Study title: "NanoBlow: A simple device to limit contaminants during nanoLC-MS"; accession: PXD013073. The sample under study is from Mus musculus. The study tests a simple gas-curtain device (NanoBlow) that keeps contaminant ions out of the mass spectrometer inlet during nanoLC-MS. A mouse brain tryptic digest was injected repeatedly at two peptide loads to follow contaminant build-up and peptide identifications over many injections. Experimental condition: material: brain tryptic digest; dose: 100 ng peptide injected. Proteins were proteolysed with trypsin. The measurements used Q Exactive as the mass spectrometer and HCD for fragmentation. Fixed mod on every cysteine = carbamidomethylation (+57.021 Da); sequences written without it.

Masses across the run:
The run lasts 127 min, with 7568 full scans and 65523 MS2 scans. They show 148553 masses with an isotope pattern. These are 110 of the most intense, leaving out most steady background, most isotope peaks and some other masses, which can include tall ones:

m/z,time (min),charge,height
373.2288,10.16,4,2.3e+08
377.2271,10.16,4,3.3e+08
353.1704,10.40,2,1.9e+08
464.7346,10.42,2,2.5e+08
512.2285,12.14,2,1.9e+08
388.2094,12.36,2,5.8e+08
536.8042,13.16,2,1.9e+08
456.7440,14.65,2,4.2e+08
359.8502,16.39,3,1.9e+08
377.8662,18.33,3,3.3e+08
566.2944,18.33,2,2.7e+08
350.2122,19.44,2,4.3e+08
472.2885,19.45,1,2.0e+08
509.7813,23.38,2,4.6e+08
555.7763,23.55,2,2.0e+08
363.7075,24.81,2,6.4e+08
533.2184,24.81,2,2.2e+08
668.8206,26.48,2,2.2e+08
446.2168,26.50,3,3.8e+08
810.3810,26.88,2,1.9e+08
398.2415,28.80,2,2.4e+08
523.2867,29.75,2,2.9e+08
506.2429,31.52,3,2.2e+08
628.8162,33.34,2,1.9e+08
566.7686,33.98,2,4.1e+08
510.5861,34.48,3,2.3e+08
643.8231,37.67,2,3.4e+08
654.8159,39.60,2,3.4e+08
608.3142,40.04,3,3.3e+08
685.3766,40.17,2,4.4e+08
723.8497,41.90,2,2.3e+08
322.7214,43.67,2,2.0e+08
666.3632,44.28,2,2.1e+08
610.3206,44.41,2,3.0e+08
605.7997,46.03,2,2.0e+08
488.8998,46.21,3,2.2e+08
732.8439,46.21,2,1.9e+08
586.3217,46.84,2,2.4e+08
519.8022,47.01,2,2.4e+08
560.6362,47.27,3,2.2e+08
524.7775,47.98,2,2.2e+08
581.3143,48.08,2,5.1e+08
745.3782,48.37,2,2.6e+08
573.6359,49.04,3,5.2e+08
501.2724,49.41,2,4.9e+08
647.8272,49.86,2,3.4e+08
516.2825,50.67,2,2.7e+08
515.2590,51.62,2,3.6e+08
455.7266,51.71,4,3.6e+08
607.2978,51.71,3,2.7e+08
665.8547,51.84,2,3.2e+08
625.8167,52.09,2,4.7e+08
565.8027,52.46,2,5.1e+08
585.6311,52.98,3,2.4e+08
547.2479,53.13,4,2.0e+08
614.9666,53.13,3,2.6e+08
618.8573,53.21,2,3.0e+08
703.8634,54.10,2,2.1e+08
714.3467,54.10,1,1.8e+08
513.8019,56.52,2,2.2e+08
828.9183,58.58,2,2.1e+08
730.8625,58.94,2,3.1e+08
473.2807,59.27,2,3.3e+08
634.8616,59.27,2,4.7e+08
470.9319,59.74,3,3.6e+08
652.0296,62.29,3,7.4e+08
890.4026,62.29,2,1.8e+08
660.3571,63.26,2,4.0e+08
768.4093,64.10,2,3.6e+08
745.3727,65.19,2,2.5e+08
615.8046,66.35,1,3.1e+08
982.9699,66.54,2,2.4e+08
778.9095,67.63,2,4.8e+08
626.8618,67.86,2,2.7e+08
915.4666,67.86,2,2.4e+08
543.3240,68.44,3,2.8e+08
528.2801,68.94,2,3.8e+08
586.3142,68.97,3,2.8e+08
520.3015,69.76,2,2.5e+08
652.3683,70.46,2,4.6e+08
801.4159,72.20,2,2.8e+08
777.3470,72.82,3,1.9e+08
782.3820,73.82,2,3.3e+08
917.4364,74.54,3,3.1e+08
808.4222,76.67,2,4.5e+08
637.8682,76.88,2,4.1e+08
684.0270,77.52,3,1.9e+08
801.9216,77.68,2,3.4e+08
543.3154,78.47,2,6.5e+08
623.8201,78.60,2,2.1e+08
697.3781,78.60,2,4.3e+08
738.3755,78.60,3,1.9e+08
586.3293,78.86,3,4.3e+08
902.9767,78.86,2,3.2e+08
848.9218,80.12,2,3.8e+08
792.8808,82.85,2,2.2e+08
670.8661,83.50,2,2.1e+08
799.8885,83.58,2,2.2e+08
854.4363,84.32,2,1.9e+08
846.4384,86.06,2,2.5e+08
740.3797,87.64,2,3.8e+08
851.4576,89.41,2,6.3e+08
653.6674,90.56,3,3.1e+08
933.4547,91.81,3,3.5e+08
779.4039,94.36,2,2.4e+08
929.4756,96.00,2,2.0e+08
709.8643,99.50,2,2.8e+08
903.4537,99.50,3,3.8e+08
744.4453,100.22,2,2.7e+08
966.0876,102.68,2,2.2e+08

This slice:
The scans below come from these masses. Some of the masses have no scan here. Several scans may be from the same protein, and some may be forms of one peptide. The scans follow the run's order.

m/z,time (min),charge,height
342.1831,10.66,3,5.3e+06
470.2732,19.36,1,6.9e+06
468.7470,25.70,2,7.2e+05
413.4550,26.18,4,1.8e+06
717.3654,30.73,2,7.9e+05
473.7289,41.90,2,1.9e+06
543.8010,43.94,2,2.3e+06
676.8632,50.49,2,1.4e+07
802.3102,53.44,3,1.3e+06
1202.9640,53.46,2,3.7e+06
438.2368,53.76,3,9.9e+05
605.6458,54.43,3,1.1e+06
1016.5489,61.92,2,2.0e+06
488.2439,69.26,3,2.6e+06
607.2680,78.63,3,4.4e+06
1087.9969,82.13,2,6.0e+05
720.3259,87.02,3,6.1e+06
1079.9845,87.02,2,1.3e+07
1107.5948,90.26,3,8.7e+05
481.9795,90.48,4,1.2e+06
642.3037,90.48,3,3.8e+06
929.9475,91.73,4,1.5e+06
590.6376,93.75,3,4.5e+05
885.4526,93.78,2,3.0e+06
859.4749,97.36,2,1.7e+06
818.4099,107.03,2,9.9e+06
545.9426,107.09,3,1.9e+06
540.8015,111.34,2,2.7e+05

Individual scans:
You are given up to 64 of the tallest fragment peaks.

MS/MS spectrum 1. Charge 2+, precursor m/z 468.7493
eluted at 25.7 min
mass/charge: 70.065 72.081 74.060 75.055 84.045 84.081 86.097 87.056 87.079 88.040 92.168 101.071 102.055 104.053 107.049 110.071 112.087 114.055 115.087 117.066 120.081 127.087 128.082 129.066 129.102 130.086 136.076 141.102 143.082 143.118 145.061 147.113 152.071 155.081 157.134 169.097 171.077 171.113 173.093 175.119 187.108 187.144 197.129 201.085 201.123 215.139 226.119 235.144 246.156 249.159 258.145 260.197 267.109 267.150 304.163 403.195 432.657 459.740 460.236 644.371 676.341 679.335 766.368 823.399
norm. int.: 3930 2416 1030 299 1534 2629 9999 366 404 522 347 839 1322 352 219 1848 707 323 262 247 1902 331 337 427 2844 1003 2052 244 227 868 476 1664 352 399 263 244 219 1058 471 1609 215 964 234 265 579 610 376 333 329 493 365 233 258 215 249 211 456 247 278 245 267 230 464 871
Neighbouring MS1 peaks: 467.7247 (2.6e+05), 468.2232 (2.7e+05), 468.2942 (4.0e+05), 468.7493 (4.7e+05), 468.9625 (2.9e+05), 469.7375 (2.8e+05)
Leading candidate: LGSSMNSIK
Match confidence: very high, 99%
Alternative assignments: none
From: ERC protein 2 (Erc2, Q6PH08)
What each peak is: imm(L/I) (86.097), y1-18 (129.102), imm(K-17) (84.081), y1 (147.113), b2 (171.113), y1-17 (130.086), y8 (823.399), a2 (143.118), imm(N) (87.056), b3 (258.145), imm(M) (104.053), p-17^2+ (460.236), p-18^2+ (459.740), y2 (260.197), y8-18^2+ (403.195)

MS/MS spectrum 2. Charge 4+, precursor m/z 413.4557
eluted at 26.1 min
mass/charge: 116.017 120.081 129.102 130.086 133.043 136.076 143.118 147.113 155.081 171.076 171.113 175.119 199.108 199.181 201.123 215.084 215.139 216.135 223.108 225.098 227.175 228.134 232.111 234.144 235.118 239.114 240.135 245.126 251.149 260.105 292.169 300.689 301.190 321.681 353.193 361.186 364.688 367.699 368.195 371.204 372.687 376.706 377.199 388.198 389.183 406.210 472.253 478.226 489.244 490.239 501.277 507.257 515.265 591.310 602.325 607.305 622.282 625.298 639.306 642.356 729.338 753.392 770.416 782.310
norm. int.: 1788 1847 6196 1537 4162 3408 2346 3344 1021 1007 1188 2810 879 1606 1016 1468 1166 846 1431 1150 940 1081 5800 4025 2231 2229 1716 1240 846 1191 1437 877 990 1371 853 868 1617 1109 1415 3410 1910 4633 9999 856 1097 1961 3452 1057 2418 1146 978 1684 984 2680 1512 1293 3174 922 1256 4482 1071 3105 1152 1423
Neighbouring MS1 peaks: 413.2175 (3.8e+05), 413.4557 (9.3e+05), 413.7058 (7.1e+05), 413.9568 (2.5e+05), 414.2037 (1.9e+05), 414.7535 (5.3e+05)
Leading candidate: KYNTDCVQGLTHSK
Match confidence: very high, 99%
Alternative assignments: none
From: Sodium/potassium-transporting ATPase subunit alpha-3 (Atp1a3, Q6PIC6)
What each peak is: y7-17^2+ (377.199), y1-18 (129.102), internal CV-28 (232.111), y7-18^2+ (376.706), y6 (642.356), imm(C(cam)) (133.043), y2 (234.144), y4 (472.253), y3 (371.204), imm(Y) (136.076), y1 (147.113), b5 (622.282), y7-17 (753.392), b4-18 (489.244), internal GL-28 (143.118), internal TH (239.114), b3 (406.210), b4 (507.257), y1-17 (130.086), b2 (292.169), b6 (782.310), y6^2+ (321.681), b4-18^2+ (245.126), internal CV (260.105), internal GL (171.113), internal LT (215.139), y7 (770.416), internal HS (225.098), b3-17 (389.183), internal VQ (228.134), y9^2+ (515.265), b3-18 (388.198), y3-18 (353.193), y2-18 (216.135)

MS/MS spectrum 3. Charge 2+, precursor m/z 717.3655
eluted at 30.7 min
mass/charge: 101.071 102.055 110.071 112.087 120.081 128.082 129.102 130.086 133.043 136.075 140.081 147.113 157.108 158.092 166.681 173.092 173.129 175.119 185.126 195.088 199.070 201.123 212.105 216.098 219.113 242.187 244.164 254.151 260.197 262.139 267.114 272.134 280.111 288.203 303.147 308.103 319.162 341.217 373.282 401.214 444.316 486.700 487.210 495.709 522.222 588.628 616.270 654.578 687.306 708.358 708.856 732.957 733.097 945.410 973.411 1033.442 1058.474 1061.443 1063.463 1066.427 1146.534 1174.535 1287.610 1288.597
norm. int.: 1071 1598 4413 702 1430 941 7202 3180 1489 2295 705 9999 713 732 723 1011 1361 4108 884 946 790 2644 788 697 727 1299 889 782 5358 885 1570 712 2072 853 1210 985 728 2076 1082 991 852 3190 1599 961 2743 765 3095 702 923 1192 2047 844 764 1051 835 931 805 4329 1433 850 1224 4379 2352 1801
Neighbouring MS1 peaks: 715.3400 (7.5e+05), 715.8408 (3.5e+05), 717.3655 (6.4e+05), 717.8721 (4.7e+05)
Leading candidate: RDTAGDASESALLK
Match confidence: very high, 99%
Alternative assignments: none
From: Sodium/potassium-transporting ATPase subunit alpha-2 (Atp1a2, Q6PIE5)
What each peak is: y1 (147.113), y1-18 (129.102), y2 (260.197), b12 (1174.535), b11 (1061.443), b10-18^2+ (486.700), y1-17 (130.086), b6 (616.270), b11-18^2+ (522.222), b13 (1287.610), p-17^2+ (708.856), imm(E) (102.055), y2-18 (242.187), a12 (1146.534), p-18^2+ (708.358), y3 (373.282), internal TA (173.092), y8-17^2+ (401.214), b10^2+ (495.709), b7 (687.306), y4 (444.316), b2 (272.134), imm(R-17) (112.087)

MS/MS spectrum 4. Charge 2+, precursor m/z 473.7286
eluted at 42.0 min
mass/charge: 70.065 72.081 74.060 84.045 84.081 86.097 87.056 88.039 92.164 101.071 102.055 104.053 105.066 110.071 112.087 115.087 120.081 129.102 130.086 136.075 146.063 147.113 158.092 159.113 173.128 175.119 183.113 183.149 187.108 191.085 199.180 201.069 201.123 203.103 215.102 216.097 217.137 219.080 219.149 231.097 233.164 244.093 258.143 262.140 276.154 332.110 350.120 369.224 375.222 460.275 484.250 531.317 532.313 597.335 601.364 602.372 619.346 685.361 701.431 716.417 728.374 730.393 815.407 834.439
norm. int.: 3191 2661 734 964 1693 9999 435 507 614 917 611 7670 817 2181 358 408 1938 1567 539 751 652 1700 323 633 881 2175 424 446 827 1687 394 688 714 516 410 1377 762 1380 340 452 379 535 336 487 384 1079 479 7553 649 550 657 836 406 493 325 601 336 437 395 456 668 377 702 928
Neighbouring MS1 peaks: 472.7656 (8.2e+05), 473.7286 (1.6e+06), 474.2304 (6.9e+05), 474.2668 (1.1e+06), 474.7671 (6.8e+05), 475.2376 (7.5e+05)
Leading candidate: MSMIDPPR
Match confidence: very high, 99%
Alternative assignments: none
From: Sodium/potassium-transporting ATPase subunit alpha-3 (Atp1a3, Q6PIC6) (or a close relative)
What each peak is: imm(L/I) (86.097), imm(M) (104.053), y3 (369.224), imm(P) (70.065), y1 (175.119), a2 (191.085), b2 (219.080), b3-18 (332.110), y7 (815.407), b2-18 (201.069), y6 (728.374), y4 (484.250), imm(D) (88.039), y5 (597.335), b3 (350.120), imm(R-17) (112.087), y1-17 (158.092)

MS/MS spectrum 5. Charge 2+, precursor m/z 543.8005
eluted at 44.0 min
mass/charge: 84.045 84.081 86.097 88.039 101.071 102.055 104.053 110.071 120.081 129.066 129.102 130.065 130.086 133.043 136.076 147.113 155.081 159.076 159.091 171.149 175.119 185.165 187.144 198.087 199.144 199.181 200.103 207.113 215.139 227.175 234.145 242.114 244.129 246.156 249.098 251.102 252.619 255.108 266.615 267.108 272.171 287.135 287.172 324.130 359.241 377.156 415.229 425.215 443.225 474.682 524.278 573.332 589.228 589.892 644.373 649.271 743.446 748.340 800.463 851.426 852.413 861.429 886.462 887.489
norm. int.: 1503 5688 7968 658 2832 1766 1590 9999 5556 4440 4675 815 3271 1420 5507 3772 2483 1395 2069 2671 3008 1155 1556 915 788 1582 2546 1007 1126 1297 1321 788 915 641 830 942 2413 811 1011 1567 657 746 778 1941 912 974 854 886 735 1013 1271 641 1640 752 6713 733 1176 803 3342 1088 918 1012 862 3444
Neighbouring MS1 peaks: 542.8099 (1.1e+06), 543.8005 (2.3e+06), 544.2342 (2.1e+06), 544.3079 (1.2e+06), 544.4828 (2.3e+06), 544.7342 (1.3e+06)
Leading candidate: GAASGVVGELAR
Match confidence: very high, 99%
Alternative assignments: none
From: Syntaxin-binding protein 5 (Stxbp5, Q8K400)
What each peak is: imm(L/I) (86.097), y6 (644.373), b2 (129.066), y9 (887.489), y8 (800.463), y1 (175.119), a2 (101.071), b3 (200.103), imm(E) (102.055), imm(E-18) (84.045), b7-18 (524.278), y7 (743.446), internal SGV (244.129), y3 (359.241), b6-18 (425.215), a6 (415.229), b4 (287.135), b6 (443.225), y2 (246.156)

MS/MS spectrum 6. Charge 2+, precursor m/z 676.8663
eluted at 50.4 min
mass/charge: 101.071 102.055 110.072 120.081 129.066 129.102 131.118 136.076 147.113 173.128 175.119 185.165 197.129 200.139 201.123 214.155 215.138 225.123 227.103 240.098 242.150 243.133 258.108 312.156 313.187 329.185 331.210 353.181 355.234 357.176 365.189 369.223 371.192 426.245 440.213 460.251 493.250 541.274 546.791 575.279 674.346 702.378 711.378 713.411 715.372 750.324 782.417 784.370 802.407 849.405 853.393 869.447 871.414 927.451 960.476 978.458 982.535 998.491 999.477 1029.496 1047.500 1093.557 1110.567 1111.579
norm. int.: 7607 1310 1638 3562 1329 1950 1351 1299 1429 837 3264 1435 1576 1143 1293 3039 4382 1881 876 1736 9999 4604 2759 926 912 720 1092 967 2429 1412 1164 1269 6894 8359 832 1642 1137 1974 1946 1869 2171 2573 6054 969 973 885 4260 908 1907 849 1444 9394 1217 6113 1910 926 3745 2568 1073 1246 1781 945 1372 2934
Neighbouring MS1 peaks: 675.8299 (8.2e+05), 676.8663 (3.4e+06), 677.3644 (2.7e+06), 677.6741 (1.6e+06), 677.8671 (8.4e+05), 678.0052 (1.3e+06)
Leading candidate: LEQLSAGLDGPPR
Match confidence: very high, 99%
Alternative assignments: none
From: Adenylyl cyclase-associated protein 2 (Cap2, Q9CYT6)
What each peak is: internal AGL (242.150), y9 (869.447), y4 (426.245), imm(Q) (101.071), b3 (371.192), y7 (711.378), b2 (243.133), a2 (215.138), y8 (782.417), y10 (982.535), y1 (175.119), y5 (541.274), y11-18^2+ (546.791), b2-18 (225.123), internal AGLD (357.176), imm(E) (102.055), y3 (369.223), b3-18 (353.181), y11-17 (1093.557), internal QLS (329.185)

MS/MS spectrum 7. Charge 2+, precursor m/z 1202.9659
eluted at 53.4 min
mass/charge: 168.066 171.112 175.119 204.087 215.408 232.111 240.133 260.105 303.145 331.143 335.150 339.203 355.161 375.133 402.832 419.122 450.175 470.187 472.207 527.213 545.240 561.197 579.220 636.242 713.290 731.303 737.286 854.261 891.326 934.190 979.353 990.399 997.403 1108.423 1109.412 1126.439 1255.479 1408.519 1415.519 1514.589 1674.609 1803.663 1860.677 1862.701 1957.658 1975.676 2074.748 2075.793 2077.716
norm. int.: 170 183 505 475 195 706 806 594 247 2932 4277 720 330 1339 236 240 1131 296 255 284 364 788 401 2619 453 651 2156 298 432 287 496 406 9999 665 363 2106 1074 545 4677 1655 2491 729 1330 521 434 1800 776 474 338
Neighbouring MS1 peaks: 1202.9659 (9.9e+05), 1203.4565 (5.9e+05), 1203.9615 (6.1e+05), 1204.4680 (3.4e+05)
Leading candidate: GLCVDGECVCEEPYTGEDCR
Match confidence: very high, 99%
Alternative assignments: none
From: Tenascin-R (Tnr, Q8BYI9)
What each peak is: y8 (997.403), y11 (1415.519), y2 (335.150), b3 (331.143), y5 (636.242), y13 (1674.609), y6 (737.286), y9 (1126.439), y16 (1975.676), y12 (1514.589), internal CVD (375.133), y15 (1860.677), y3 (450.175), y10 (1255.479), y17 (2074.748), y14 (1803.663), internal CV-28 (232.111), y9-18 (1108.423), b7 (731.303), internal CV (260.105), b12 (1408.519), y1 (175.119), y16-18^2+ (979.353), b7-18 (713.290), b8 (891.326), b9 (990.399), y4 (579.220), b5 (545.240), y9-17 (1109.412), a3 (303.145), internal CEE (419.122), b2 (171.112)

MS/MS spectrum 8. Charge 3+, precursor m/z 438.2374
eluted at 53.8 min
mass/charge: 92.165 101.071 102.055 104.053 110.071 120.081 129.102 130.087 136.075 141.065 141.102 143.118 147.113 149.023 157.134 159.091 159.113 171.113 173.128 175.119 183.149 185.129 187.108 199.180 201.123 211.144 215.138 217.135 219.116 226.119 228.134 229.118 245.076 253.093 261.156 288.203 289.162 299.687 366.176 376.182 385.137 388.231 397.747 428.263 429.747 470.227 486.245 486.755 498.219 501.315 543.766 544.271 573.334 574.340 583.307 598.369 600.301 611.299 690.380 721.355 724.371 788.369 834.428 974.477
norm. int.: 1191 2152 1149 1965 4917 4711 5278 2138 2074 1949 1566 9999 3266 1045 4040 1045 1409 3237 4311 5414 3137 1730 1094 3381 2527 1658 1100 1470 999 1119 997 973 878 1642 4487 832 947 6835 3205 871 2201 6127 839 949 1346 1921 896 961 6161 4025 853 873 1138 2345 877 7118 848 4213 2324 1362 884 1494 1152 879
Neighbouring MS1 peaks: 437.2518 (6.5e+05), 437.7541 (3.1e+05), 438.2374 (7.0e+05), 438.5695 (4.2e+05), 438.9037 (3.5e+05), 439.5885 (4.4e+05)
Leading candidate: ILDHLTMIDNK
Match confidence: very high, 99%
Alternative assignments: none
From: Cytoskeleton-associated protein 5 (Ckap5, A2AGT5)
What each peak is: y1-18 (129.102), imm(H) (110.071), y2 (261.156), a2 (199.180), y1 (147.113), b5-18 (574.340), y1-17 (130.087), imm(M) (104.053), y6 (721.355), y9^2+ M+1 (544.271), y3 (376.182), y9^2+ (543.766), y10^2+ (600.301)

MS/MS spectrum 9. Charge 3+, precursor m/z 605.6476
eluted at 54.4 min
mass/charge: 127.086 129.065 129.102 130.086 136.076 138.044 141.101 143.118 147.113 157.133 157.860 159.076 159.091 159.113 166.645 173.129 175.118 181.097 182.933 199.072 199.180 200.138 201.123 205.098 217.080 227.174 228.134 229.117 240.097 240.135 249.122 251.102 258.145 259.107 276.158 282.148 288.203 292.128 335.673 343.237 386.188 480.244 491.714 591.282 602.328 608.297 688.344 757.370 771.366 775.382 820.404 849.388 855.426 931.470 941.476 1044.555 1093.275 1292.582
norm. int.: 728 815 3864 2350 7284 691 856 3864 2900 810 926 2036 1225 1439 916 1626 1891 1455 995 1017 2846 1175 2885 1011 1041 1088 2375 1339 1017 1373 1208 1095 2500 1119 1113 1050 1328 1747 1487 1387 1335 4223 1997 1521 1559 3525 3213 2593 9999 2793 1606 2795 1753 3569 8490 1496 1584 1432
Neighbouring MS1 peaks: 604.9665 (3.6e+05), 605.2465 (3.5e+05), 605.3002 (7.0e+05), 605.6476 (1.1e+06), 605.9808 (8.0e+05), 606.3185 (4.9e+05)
Leading candidate: KLDTTESVGIYQGFEK
Match confidence: very high, 99%
Alternative assignments: none
From: Protein kinase C delta type (Prkcd, P28867)
What each peak is: y6 (771.366), y8 (941.476), imm(Y) (136.076), y4 (480.244), y1-18 (129.102), b9 (931.470), y5 (608.297), b6 (688.344), y1 (147.113), internal LD-28 (201.123), b7 (775.382), b7-18 (757.370), y2-18 (258.145), y1-17 (130.086), internal YQ (292.128), y5-17 (591.282), b10 (1044.555), b6-18^2+ (335.673), internal LD (229.117), y6^2+ (386.188), y2 (276.158), internal DT (217.080), internal DT-18 (199.072), internal GF (205.098)

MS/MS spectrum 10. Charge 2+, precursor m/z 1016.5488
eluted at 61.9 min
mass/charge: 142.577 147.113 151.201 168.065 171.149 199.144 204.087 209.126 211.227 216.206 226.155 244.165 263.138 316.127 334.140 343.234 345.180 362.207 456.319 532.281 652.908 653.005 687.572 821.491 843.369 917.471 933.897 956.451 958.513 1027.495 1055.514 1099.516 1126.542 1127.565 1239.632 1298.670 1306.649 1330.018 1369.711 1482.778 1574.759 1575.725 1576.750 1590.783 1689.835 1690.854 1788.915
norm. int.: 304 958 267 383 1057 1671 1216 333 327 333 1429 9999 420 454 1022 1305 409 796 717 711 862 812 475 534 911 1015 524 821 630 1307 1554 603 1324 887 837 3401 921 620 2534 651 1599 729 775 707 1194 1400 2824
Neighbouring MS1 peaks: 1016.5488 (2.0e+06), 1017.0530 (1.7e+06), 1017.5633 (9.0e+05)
Leading candidate: VVYSTLAGEQYHEVLVPK
Match confidence: very high, 99%
Alternative assignments: none
From: Tenascin-R (Tnr, Q8BYI9)
What each peak is: y2 (244.165), y11 (1298.670), b16 (1788.915), y12 (1369.711), b2 (199.144), y2-18 (226.155), y3 (343.234), b15 (1689.835), a2 (171.149), y16^2+ (917.471), y1 (147.113), b3 (362.207), b14 (1576.750), y4 (456.319), b5-18 (532.281), y7 (821.491), internal VY (263.138)

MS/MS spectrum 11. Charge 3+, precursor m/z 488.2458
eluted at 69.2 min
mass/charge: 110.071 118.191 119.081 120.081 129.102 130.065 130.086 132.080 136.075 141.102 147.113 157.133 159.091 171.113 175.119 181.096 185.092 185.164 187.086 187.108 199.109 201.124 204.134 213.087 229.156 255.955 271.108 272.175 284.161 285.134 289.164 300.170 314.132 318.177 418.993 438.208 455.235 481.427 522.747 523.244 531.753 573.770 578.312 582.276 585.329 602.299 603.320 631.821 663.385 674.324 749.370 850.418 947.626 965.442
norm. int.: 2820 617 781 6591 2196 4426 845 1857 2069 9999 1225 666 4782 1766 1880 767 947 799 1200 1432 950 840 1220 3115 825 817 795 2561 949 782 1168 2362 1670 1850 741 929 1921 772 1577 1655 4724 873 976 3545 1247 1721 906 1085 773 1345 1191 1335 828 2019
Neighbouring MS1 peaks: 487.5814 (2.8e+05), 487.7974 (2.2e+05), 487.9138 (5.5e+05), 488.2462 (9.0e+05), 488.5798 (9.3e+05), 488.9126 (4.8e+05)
Leading candidate: IWTPDTFFHNGK
Match confidence: very high, 99%
Alternative assignments: none
From: Gamma-aminobutyric acid receptor subunit alpha-1 (Gabra1, P62812) (or a close relative)
What each peak is: imm(F) (120.081), imm(W) (159.091), y9^2+ (531.753), y10^2+ (582.276), internal PD (213.087), imm(H) (110.071), a2 (272.175), b2 (300.170), y1-18 (129.102), y8 (965.442), y4 (455.235), y3 (318.177), internal TP-28 (171.113), y5 (602.299), internal TPD (314.132), y9-17^2+ (523.244), y9-18^2+ (522.747), y2-17 (187.108), y7 (850.418), y1 (147.113), y2 (204.134), y6 (749.370), internal TP (199.109), internal PD-28 (185.092), y4-17 (438.208), y1-17 (130.086), internal FH (285.134), internal TP-18 (181.096)

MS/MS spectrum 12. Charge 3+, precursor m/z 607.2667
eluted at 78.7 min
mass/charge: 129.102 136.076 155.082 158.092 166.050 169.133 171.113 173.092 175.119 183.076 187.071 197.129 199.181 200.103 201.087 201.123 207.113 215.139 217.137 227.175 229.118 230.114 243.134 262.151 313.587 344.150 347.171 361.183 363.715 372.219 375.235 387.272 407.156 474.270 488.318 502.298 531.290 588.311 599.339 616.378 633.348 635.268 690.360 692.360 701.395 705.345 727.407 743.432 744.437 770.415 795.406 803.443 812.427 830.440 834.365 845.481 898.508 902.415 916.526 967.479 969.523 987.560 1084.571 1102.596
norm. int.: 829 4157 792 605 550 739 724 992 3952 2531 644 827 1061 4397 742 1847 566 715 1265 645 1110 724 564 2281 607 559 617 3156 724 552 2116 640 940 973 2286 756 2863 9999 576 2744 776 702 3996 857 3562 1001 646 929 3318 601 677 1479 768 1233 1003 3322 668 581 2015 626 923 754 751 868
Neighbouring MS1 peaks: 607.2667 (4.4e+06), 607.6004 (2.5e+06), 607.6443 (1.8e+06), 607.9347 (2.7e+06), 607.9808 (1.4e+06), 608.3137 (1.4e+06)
Leading candidate: EAFQNAYLELGGLGER plus an iron(III) ion in place of three protons (+52.911 Da), site not determined
Match confidence: low, 40%
Alternative assignments: none
From: Sodium/potassium-transporting ATPase subunit alpha-3 (Atp1a3, Q6PIC6), if the peptide is right
What each peak is: y6 (588.311), imm(Y) (136.076), y1 (175.119), y7 (701.395), y3 (361.183), y5 (531.290), y8 (830.440), y4 (474.270), y8-18 (812.427), internal AFQ (347.171), y1-17 (158.092)

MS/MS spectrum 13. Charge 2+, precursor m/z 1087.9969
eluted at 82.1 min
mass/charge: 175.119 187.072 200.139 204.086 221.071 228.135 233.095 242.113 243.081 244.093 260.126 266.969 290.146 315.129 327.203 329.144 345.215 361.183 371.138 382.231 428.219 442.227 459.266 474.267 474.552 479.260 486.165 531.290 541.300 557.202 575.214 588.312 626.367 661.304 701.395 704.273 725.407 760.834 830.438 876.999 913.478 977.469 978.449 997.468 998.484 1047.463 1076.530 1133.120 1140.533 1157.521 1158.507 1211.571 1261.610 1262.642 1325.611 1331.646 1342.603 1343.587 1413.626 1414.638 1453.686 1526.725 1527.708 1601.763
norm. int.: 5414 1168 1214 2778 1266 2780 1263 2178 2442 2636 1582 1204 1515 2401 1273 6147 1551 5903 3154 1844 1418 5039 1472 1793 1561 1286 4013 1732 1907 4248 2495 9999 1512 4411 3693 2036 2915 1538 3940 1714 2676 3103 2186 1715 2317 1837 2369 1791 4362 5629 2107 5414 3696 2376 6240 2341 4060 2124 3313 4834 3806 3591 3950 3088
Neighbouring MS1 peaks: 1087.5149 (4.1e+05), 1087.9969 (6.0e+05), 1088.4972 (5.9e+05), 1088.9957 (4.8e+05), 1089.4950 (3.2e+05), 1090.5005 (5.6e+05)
Leading candidate: EMQDAFQNAYM[Oxidation]ELGGLGER
Match confidence: high, 90%
Alternative assignments: none
From: Sodium/potassium-transporting ATPase subunit alpha-2 (Atp1a2, Q6PIE5)
What each peak is: y6 (588.312), y12 (1325.611), y3 (361.183), y1 (175.119), y11 (1211.571), y10 (1140.533), b5-18 (557.202), b4-18 (486.165), y8 (830.438), y13 (1453.686), y7 (701.395), b3-18 (371.138), y9 (977.469), internal LGG (228.135), y9-64 (913.478), internal QD (244.093), b5 (575.214), b2-18 (243.081), internal QDA (315.129), b6-18 (704.273), y4 (474.267), y5 (531.290), a2 (233.095), internal DA (187.072)

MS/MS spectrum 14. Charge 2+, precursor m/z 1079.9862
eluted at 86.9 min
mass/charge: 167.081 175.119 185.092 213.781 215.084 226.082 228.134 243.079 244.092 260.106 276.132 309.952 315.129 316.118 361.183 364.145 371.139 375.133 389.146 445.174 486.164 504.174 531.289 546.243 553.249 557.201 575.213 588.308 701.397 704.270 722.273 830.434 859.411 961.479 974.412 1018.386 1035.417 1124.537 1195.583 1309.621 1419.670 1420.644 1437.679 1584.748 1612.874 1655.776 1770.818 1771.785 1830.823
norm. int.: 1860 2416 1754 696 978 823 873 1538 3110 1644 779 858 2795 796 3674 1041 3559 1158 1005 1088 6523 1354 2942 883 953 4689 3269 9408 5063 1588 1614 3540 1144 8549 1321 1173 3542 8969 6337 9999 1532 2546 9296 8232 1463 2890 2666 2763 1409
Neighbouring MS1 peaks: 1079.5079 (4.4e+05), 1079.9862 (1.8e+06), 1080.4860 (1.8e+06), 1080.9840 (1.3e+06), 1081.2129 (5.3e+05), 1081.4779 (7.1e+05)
Relative to scan 13, this peptide measures about 16.02 Da lighter. Shared peaks include scan 13's b5, y1, y3, y5, y6, y7 and y8. Moved by the same mass: scan 13's y13 to 1437.679.
Leading candidate: EMQDAFQNAYMELGGLGER
Match confidence: very high, 99%
Alternative assignments: none
From: Sodium/potassium-transporting ATPase subunit alpha-2 (Atp1a2, Q6PIE5)
What each peak is: y12 (1309.621), y6 (588.308), y13 (1437.679), y10 (1124.537), y9 (961.479), y14 (1584.748), b4-18 (486.164), y11 (1195.583), y7 (701.397), b5-18 (557.201), y3 (361.183), b3-18 (371.139), b9 (1035.417), y8 (830.434), b5 (575.213), internal QD (244.092), y5 (531.289), y15 (1655.776), internal QDA (315.129), y16 (1770.818), y13-17 (1420.644), y1 (175.119), internal MQ (260.106), b6 (722.273), b6-18 (704.270), b2-18 (243.079), y13-18 (1419.670), b4 (504.174), b9-17 (1018.386), internal MQD (375.133), b3 (389.146), internal LGG (228.134), internal FQ (276.132)

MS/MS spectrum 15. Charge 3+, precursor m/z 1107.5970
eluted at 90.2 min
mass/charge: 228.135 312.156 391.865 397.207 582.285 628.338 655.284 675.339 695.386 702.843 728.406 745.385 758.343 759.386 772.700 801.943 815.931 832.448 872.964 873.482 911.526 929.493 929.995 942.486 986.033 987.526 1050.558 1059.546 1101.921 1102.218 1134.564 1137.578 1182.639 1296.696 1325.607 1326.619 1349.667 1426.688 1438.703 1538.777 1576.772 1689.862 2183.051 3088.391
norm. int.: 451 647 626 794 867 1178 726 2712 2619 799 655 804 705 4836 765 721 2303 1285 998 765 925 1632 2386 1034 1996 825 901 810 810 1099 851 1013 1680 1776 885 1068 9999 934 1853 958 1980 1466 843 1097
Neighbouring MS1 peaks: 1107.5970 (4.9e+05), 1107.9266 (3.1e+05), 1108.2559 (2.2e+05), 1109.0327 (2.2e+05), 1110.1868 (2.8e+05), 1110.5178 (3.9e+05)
Leading candidate: VAQTEFDRQAEVTRLLLEGISSTHVNHLR as its M+1 isotope
Match confidence: low, 50%
Alternative assignments: VAQTEFDRQAEVTRLLLEGISSTHVN[Deamidated]HLR (very low, 5%)
Either deamidation, or the instrument picked a heavier isotope.
From: Endophilin-B2 (Sh3glb2, Q8R3V5), if the peptide is right
What each peak is, taking the likeliest candidate: y12 (1349.667), y12^2+ (675.339), b16^2+ M+1 (929.995), b17^2+ (986.033), b16^2+ (929.493), b15^2+ (872.964), y9 (1050.558)

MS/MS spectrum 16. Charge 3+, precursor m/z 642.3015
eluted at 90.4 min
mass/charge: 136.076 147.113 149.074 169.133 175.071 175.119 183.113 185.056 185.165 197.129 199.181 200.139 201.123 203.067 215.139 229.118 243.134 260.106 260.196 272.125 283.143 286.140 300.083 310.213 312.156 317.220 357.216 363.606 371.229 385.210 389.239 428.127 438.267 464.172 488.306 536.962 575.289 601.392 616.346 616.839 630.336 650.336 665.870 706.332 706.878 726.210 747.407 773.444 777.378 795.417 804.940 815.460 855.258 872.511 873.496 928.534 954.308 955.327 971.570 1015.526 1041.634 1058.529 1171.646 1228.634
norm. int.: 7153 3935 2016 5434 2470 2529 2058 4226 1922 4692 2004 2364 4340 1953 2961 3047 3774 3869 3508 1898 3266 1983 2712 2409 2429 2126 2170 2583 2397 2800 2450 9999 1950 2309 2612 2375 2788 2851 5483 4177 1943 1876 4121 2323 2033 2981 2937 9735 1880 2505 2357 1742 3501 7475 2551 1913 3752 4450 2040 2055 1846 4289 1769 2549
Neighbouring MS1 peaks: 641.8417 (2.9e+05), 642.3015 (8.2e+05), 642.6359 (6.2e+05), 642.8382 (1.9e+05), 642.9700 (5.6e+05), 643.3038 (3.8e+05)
Leading candidate: MQVNAEEVVVGDLVEIK + an iron(III) ion in place of three protons (+52.911 Da) (site open)
Match confidence: high, 90%
Alternative assignments: none
From: Sodium/potassium-transporting ATPase subunit alpha-3 (Atp1a3, Q6PIC6)
What each peak is: y7 (773.444), y8 (872.511), y1 (147.113), b2 (260.106), b8 (954.308), y2 (260.196), b7 (855.258), b6 (726.210), y5 (601.392), internal VGDL (385.210), y4 (488.306), y3 (389.239), y3-18 (371.229), y9 (971.570), internal GDL (286.140), internal VGD (272.125)

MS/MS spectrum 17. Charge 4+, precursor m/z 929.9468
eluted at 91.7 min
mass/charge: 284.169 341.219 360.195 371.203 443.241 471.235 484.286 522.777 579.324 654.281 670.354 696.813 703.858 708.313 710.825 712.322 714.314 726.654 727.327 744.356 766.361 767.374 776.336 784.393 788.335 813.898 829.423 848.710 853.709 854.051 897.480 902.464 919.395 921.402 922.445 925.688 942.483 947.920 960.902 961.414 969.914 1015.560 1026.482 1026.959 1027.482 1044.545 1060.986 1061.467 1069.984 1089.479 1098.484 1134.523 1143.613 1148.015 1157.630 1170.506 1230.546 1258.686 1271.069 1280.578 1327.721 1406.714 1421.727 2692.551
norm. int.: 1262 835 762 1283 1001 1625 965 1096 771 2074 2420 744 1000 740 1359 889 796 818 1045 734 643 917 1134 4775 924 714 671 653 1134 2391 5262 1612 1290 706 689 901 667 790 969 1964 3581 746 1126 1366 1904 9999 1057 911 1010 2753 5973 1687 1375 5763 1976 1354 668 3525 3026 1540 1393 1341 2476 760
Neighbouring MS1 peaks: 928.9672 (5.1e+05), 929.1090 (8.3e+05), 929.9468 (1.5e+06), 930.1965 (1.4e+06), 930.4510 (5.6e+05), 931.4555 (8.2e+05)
Leading candidate: VFSHPQDCAQHLMNGDTLSGVYTIFLNGELSHK as its M+1 isotope
Match confidence: very high, 99%
Alternative assignments: none
From: Tenascin-R (Tnr, Q8BYI9)
What each peak is: y9 (1044.545), b20^2+ (1098.484), b21^2+ (1148.015), y8 (897.480), y7 (784.393), b17^2+ (969.914), y11 (1258.686), b23-18^2+ (1271.069), b20-18^2+ (1089.479), y12 (1421.727), y6 (670.354), b23^3+ M+1 (854.051), b11^2+ (654.281), y10 (1157.630), b17-17^2+ (961.414), b4 (471.235), b12^2+ (710.825), b10 (1170.506), b16^2+ (919.395), y3 (371.203), y2 (284.169), b13^2+ (776.336), b23^3+ (853.709), y9^2+ (522.777), b19^2+ (1069.984), a4 (443.241), b17-18^2+ (960.902), y4 (484.286), y7-17 (767.374), b19-17^2+ (1061.467), y10^2+ (579.324)

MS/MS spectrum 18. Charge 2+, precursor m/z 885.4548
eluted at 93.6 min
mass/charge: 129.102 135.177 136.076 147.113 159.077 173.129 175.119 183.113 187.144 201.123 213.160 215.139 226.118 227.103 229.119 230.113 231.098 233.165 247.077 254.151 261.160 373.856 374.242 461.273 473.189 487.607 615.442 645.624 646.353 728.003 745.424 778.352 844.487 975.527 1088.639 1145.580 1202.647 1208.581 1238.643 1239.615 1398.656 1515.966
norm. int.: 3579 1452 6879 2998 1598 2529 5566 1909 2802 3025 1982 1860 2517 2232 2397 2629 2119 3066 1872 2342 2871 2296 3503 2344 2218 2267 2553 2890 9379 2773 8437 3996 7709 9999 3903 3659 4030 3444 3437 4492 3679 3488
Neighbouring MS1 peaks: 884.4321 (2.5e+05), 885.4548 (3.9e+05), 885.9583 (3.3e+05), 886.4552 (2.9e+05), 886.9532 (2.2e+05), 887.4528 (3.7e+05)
Leading candidate: TGFDFNIMVVGQSGLGK
Match confidence: very high, 99%
Alternative assignments: none
From: Neuronal-specific septin-3 (Septin3, Q9Z1S5)
What each peak is: y10 (975.527), y7 (646.353), y8 (745.424), y9 (844.487), y12 (1202.647), b7-17 (778.352), y1-18 (129.102), y4 (374.242), y1 (147.113), y5 (461.273), b2 (159.077)

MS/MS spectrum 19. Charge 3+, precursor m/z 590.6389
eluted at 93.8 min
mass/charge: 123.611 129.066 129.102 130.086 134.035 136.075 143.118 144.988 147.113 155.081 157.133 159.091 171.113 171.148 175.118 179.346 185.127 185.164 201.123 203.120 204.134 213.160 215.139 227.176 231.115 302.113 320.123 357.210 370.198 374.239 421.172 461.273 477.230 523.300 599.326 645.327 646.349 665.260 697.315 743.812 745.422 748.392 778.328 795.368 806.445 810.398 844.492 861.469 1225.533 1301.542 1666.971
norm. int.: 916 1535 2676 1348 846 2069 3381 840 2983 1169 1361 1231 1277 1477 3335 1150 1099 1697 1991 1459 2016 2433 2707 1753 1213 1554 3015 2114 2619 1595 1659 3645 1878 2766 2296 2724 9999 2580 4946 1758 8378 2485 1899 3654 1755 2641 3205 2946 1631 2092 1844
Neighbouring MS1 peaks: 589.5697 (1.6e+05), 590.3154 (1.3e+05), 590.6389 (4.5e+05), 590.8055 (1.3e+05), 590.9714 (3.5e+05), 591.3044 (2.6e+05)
The same neutral mass as scan 18, in a different charge state and at about the same time. Recurring here: that scan's y1, y4, y5, y7, y8 and y9.
Leading candidate: TGFDFNIMVVGQSGLGK
Match confidence: very high, 99%
Alternative assignments: none
From: Neuronal-specific septin-3 (Septin3, Q9Z1S5)
What each peak is: y7 (646.349), y8 (745.422), b7 (795.368), y5 (461.273), y9 (844.492), internal GFD (320.123), y1 (147.113), y1-18 (129.102), b6-17 (665.260), y4-17 (357.210), y2 (204.134), b4 (421.172), y4 (374.239), y1-17 (130.086)

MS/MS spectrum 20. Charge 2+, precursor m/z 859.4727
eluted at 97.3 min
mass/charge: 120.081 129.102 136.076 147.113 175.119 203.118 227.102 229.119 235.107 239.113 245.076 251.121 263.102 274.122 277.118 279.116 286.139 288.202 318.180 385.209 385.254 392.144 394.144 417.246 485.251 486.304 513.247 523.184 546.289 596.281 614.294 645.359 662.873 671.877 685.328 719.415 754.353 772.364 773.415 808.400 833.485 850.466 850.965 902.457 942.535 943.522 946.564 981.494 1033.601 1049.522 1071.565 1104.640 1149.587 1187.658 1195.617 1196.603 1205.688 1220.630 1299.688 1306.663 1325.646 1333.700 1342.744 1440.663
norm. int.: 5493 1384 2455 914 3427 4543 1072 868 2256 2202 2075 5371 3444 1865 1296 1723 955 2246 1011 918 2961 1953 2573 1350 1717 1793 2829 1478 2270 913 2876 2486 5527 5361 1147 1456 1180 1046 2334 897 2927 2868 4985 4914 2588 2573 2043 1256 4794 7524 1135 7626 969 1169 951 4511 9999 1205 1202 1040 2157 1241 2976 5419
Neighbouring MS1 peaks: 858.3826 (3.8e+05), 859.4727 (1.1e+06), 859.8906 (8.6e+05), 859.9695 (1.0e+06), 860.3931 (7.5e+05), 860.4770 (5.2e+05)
Leading candidate: DFIHTASLSFLTPLR
Match confidence: very high, 99%
Alternative assignments: none
From: Endophilin-B2 (Sh3glb2, Q8R3V5)
What each peak is: y11 (1205.688), y10 (1104.640), y12-18^2+ (662.873), imm(F) (120.081), y12^2+ (671.877), p-18^2+ M+1 (850.965), y9 (1033.601), b2 (263.102), y1 (175.119), y12 (1342.744), y3 (385.254), y7 (833.485), b5 (614.294), p-18^2+ (850.466), b4 (513.247), a2 (235.107), y2 (288.202), internal HT (239.113), y8 (946.564), y4 (486.304), a4 (485.251), y13-18^2+ (719.415), y7^2+ (417.246), b7-18 (754.353), b6 (685.328), b7 (772.364), b5-18 (596.281)
Likely also present: FMDEFFEQVEEIR, charge 2, m/z 859.89; its peaks: b2 (279.116), b3 (394.144), b4 (523.184), y4 (546.289), y5 (645.359), y6 (773.415), y7 (902.457), y8 (1049.522), y11 (1440.663)

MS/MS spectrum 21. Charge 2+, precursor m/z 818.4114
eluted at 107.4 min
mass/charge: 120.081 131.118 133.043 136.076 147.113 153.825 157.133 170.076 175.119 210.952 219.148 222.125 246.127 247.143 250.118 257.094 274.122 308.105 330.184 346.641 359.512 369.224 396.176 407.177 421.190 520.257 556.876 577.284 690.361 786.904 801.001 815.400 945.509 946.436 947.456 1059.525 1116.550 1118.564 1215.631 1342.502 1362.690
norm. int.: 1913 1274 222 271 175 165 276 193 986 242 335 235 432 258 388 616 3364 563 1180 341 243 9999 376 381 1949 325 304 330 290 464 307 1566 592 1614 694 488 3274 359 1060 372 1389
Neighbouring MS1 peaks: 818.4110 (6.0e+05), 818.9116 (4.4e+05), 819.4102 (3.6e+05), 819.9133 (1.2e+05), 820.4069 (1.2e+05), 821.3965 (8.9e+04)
Compared with scan 4, this peptide measures about 689.37 Da heavier. Shared peaks include that scan's y1, y3 and y7.
Leading candidate: LCFVGLMSMIDPPR
Match confidence: very high, 99%
Alternative assignments: none
From: Sodium/potassium-transporting ATPase subunit alpha-3 (Atp1a3, Q6PIC6) (or a close relative)
What each peak is: y3 (369.224), b2 (274.122), y10 (1116.550), b3 (421.190), imm(F) (120.081), y8 (946.436), y7 (815.400), y12 (1362.690), y11 (1215.631), y1 (175.119), internal CF (308.105), y9 (1059.525), a2 (246.127), internal CFV (407.177), internal FV-28 (219.148), b5 (577.284), b4 (520.257), b6 (690.361), internal FV (247.143), imm(C(cam)) (133.043)

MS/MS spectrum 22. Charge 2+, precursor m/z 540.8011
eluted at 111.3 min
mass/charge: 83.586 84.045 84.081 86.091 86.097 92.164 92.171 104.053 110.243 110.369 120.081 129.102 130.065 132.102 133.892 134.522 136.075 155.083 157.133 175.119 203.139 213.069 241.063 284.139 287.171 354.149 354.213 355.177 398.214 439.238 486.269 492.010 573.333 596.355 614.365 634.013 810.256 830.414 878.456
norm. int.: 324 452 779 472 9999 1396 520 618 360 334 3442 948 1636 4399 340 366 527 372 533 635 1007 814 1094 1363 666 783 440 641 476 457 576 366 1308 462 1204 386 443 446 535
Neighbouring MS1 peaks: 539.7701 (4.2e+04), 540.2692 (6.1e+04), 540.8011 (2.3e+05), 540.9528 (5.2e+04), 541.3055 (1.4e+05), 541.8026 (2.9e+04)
Leading candidate: unknown

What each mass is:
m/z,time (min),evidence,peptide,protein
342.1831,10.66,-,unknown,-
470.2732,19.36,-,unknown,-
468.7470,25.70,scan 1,LGSSMNSIK,Erc2
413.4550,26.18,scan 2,KYNTDCVQGLTHSK,Atp1a3
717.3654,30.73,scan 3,RDTAGDASESALLK,Atp1a2
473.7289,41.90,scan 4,MSMIDPPR,Atp1a3 (or a close relative)
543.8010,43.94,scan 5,GAASGVVGELAR,Stxbp5
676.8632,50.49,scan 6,LEQLSAGLDGPPR,Cap2
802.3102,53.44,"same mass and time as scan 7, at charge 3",GLCVDGECVCEEPYTGEDCR,Tnr
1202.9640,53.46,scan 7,GLCVDGECVCEEPYTGEDCR,Tnr
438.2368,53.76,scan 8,ILDHLTMIDNK,Ckap5
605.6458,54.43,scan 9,KLDTTESVGIYQGFEK,Prkcd
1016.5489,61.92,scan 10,VVYSTLAGEQYHEVLVPK,Tnr
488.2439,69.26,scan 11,IWTPDTFFHNGK,Gabra1 (or a close relative)
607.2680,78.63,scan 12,EAFQNAYLELGGLGER with an iron(III) ion in place of three protons (+52.911 Da) (unlocalised) (only a guess),"Atp1a3, if the peptide is right"
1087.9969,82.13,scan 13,EMQDAFQNAYM[Oxidation]ELGGLGER,Atp1a2
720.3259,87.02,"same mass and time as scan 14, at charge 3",EMQDAFQNAYMELGGLGER,Atp1a2
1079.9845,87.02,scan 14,EMQDAFQNAYMELGGLGER,Atp1a2
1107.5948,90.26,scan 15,VAQTEFDRQAEVTRLLLEGISSTHVNHLR as its M+1 isotope (uncertain),"Sh3glb2, if the peptide is right"
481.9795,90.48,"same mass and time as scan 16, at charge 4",MQVNAEEVVVGDLVEIK with an iron(III) ion in place of three protons (+52.911 Da) (unlocalised),Atp1a3
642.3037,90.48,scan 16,"MQVNAEEVVVGDLVEIK and an iron(III) ion in place of three protons (+52.911 Da), position not fixed by the fragments",Atp1a3
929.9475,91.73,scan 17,VFSHPQDCAQHLMNGDTLSGVYTIFLNGELSHK as its M+1 isotope,Tnr
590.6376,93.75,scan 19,TGFDFNIMVVGQSGLGK,Septin3
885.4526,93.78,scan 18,TGFDFNIMVVGQSGLGK,Septin3
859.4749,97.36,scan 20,DFIHTASLSFLTPLR,Sh3glb2
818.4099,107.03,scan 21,LCFVGLMSMIDPPR,Atp1a3 (or a close relative)
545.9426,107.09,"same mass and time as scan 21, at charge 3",LCFVGLMSMIDPPR,Atp1a3 (or a close relative)
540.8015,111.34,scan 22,unknown,-

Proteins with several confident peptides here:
- Scans 2, 4, 16 and 21: 4 peptides of Sodium/potassium-transporting ATPase subunit alpha-3 (Atp1a3, Q6PIC6). These scans cover residues 44-57, 168-184 and 573-586 of its 1013 residues. 2 of the peptides could also come from a close relative. Scan 12 may belong here too.
- Scans 3, 13 and 14: 2 peptides of Sodium/potassium-transporting ATPase subunit alpha-2 (Atp1a2, Q6PIE5). These scans cover residues 443-456 and 530-548 of its 1020 residues.
- Scans 7, 10 and 17: 3 peptides of Tenascin-R (Tnr, Q8BYI9). These scans cover residues 243-262, 626-643 and 1131-1163 of its 1358 residues.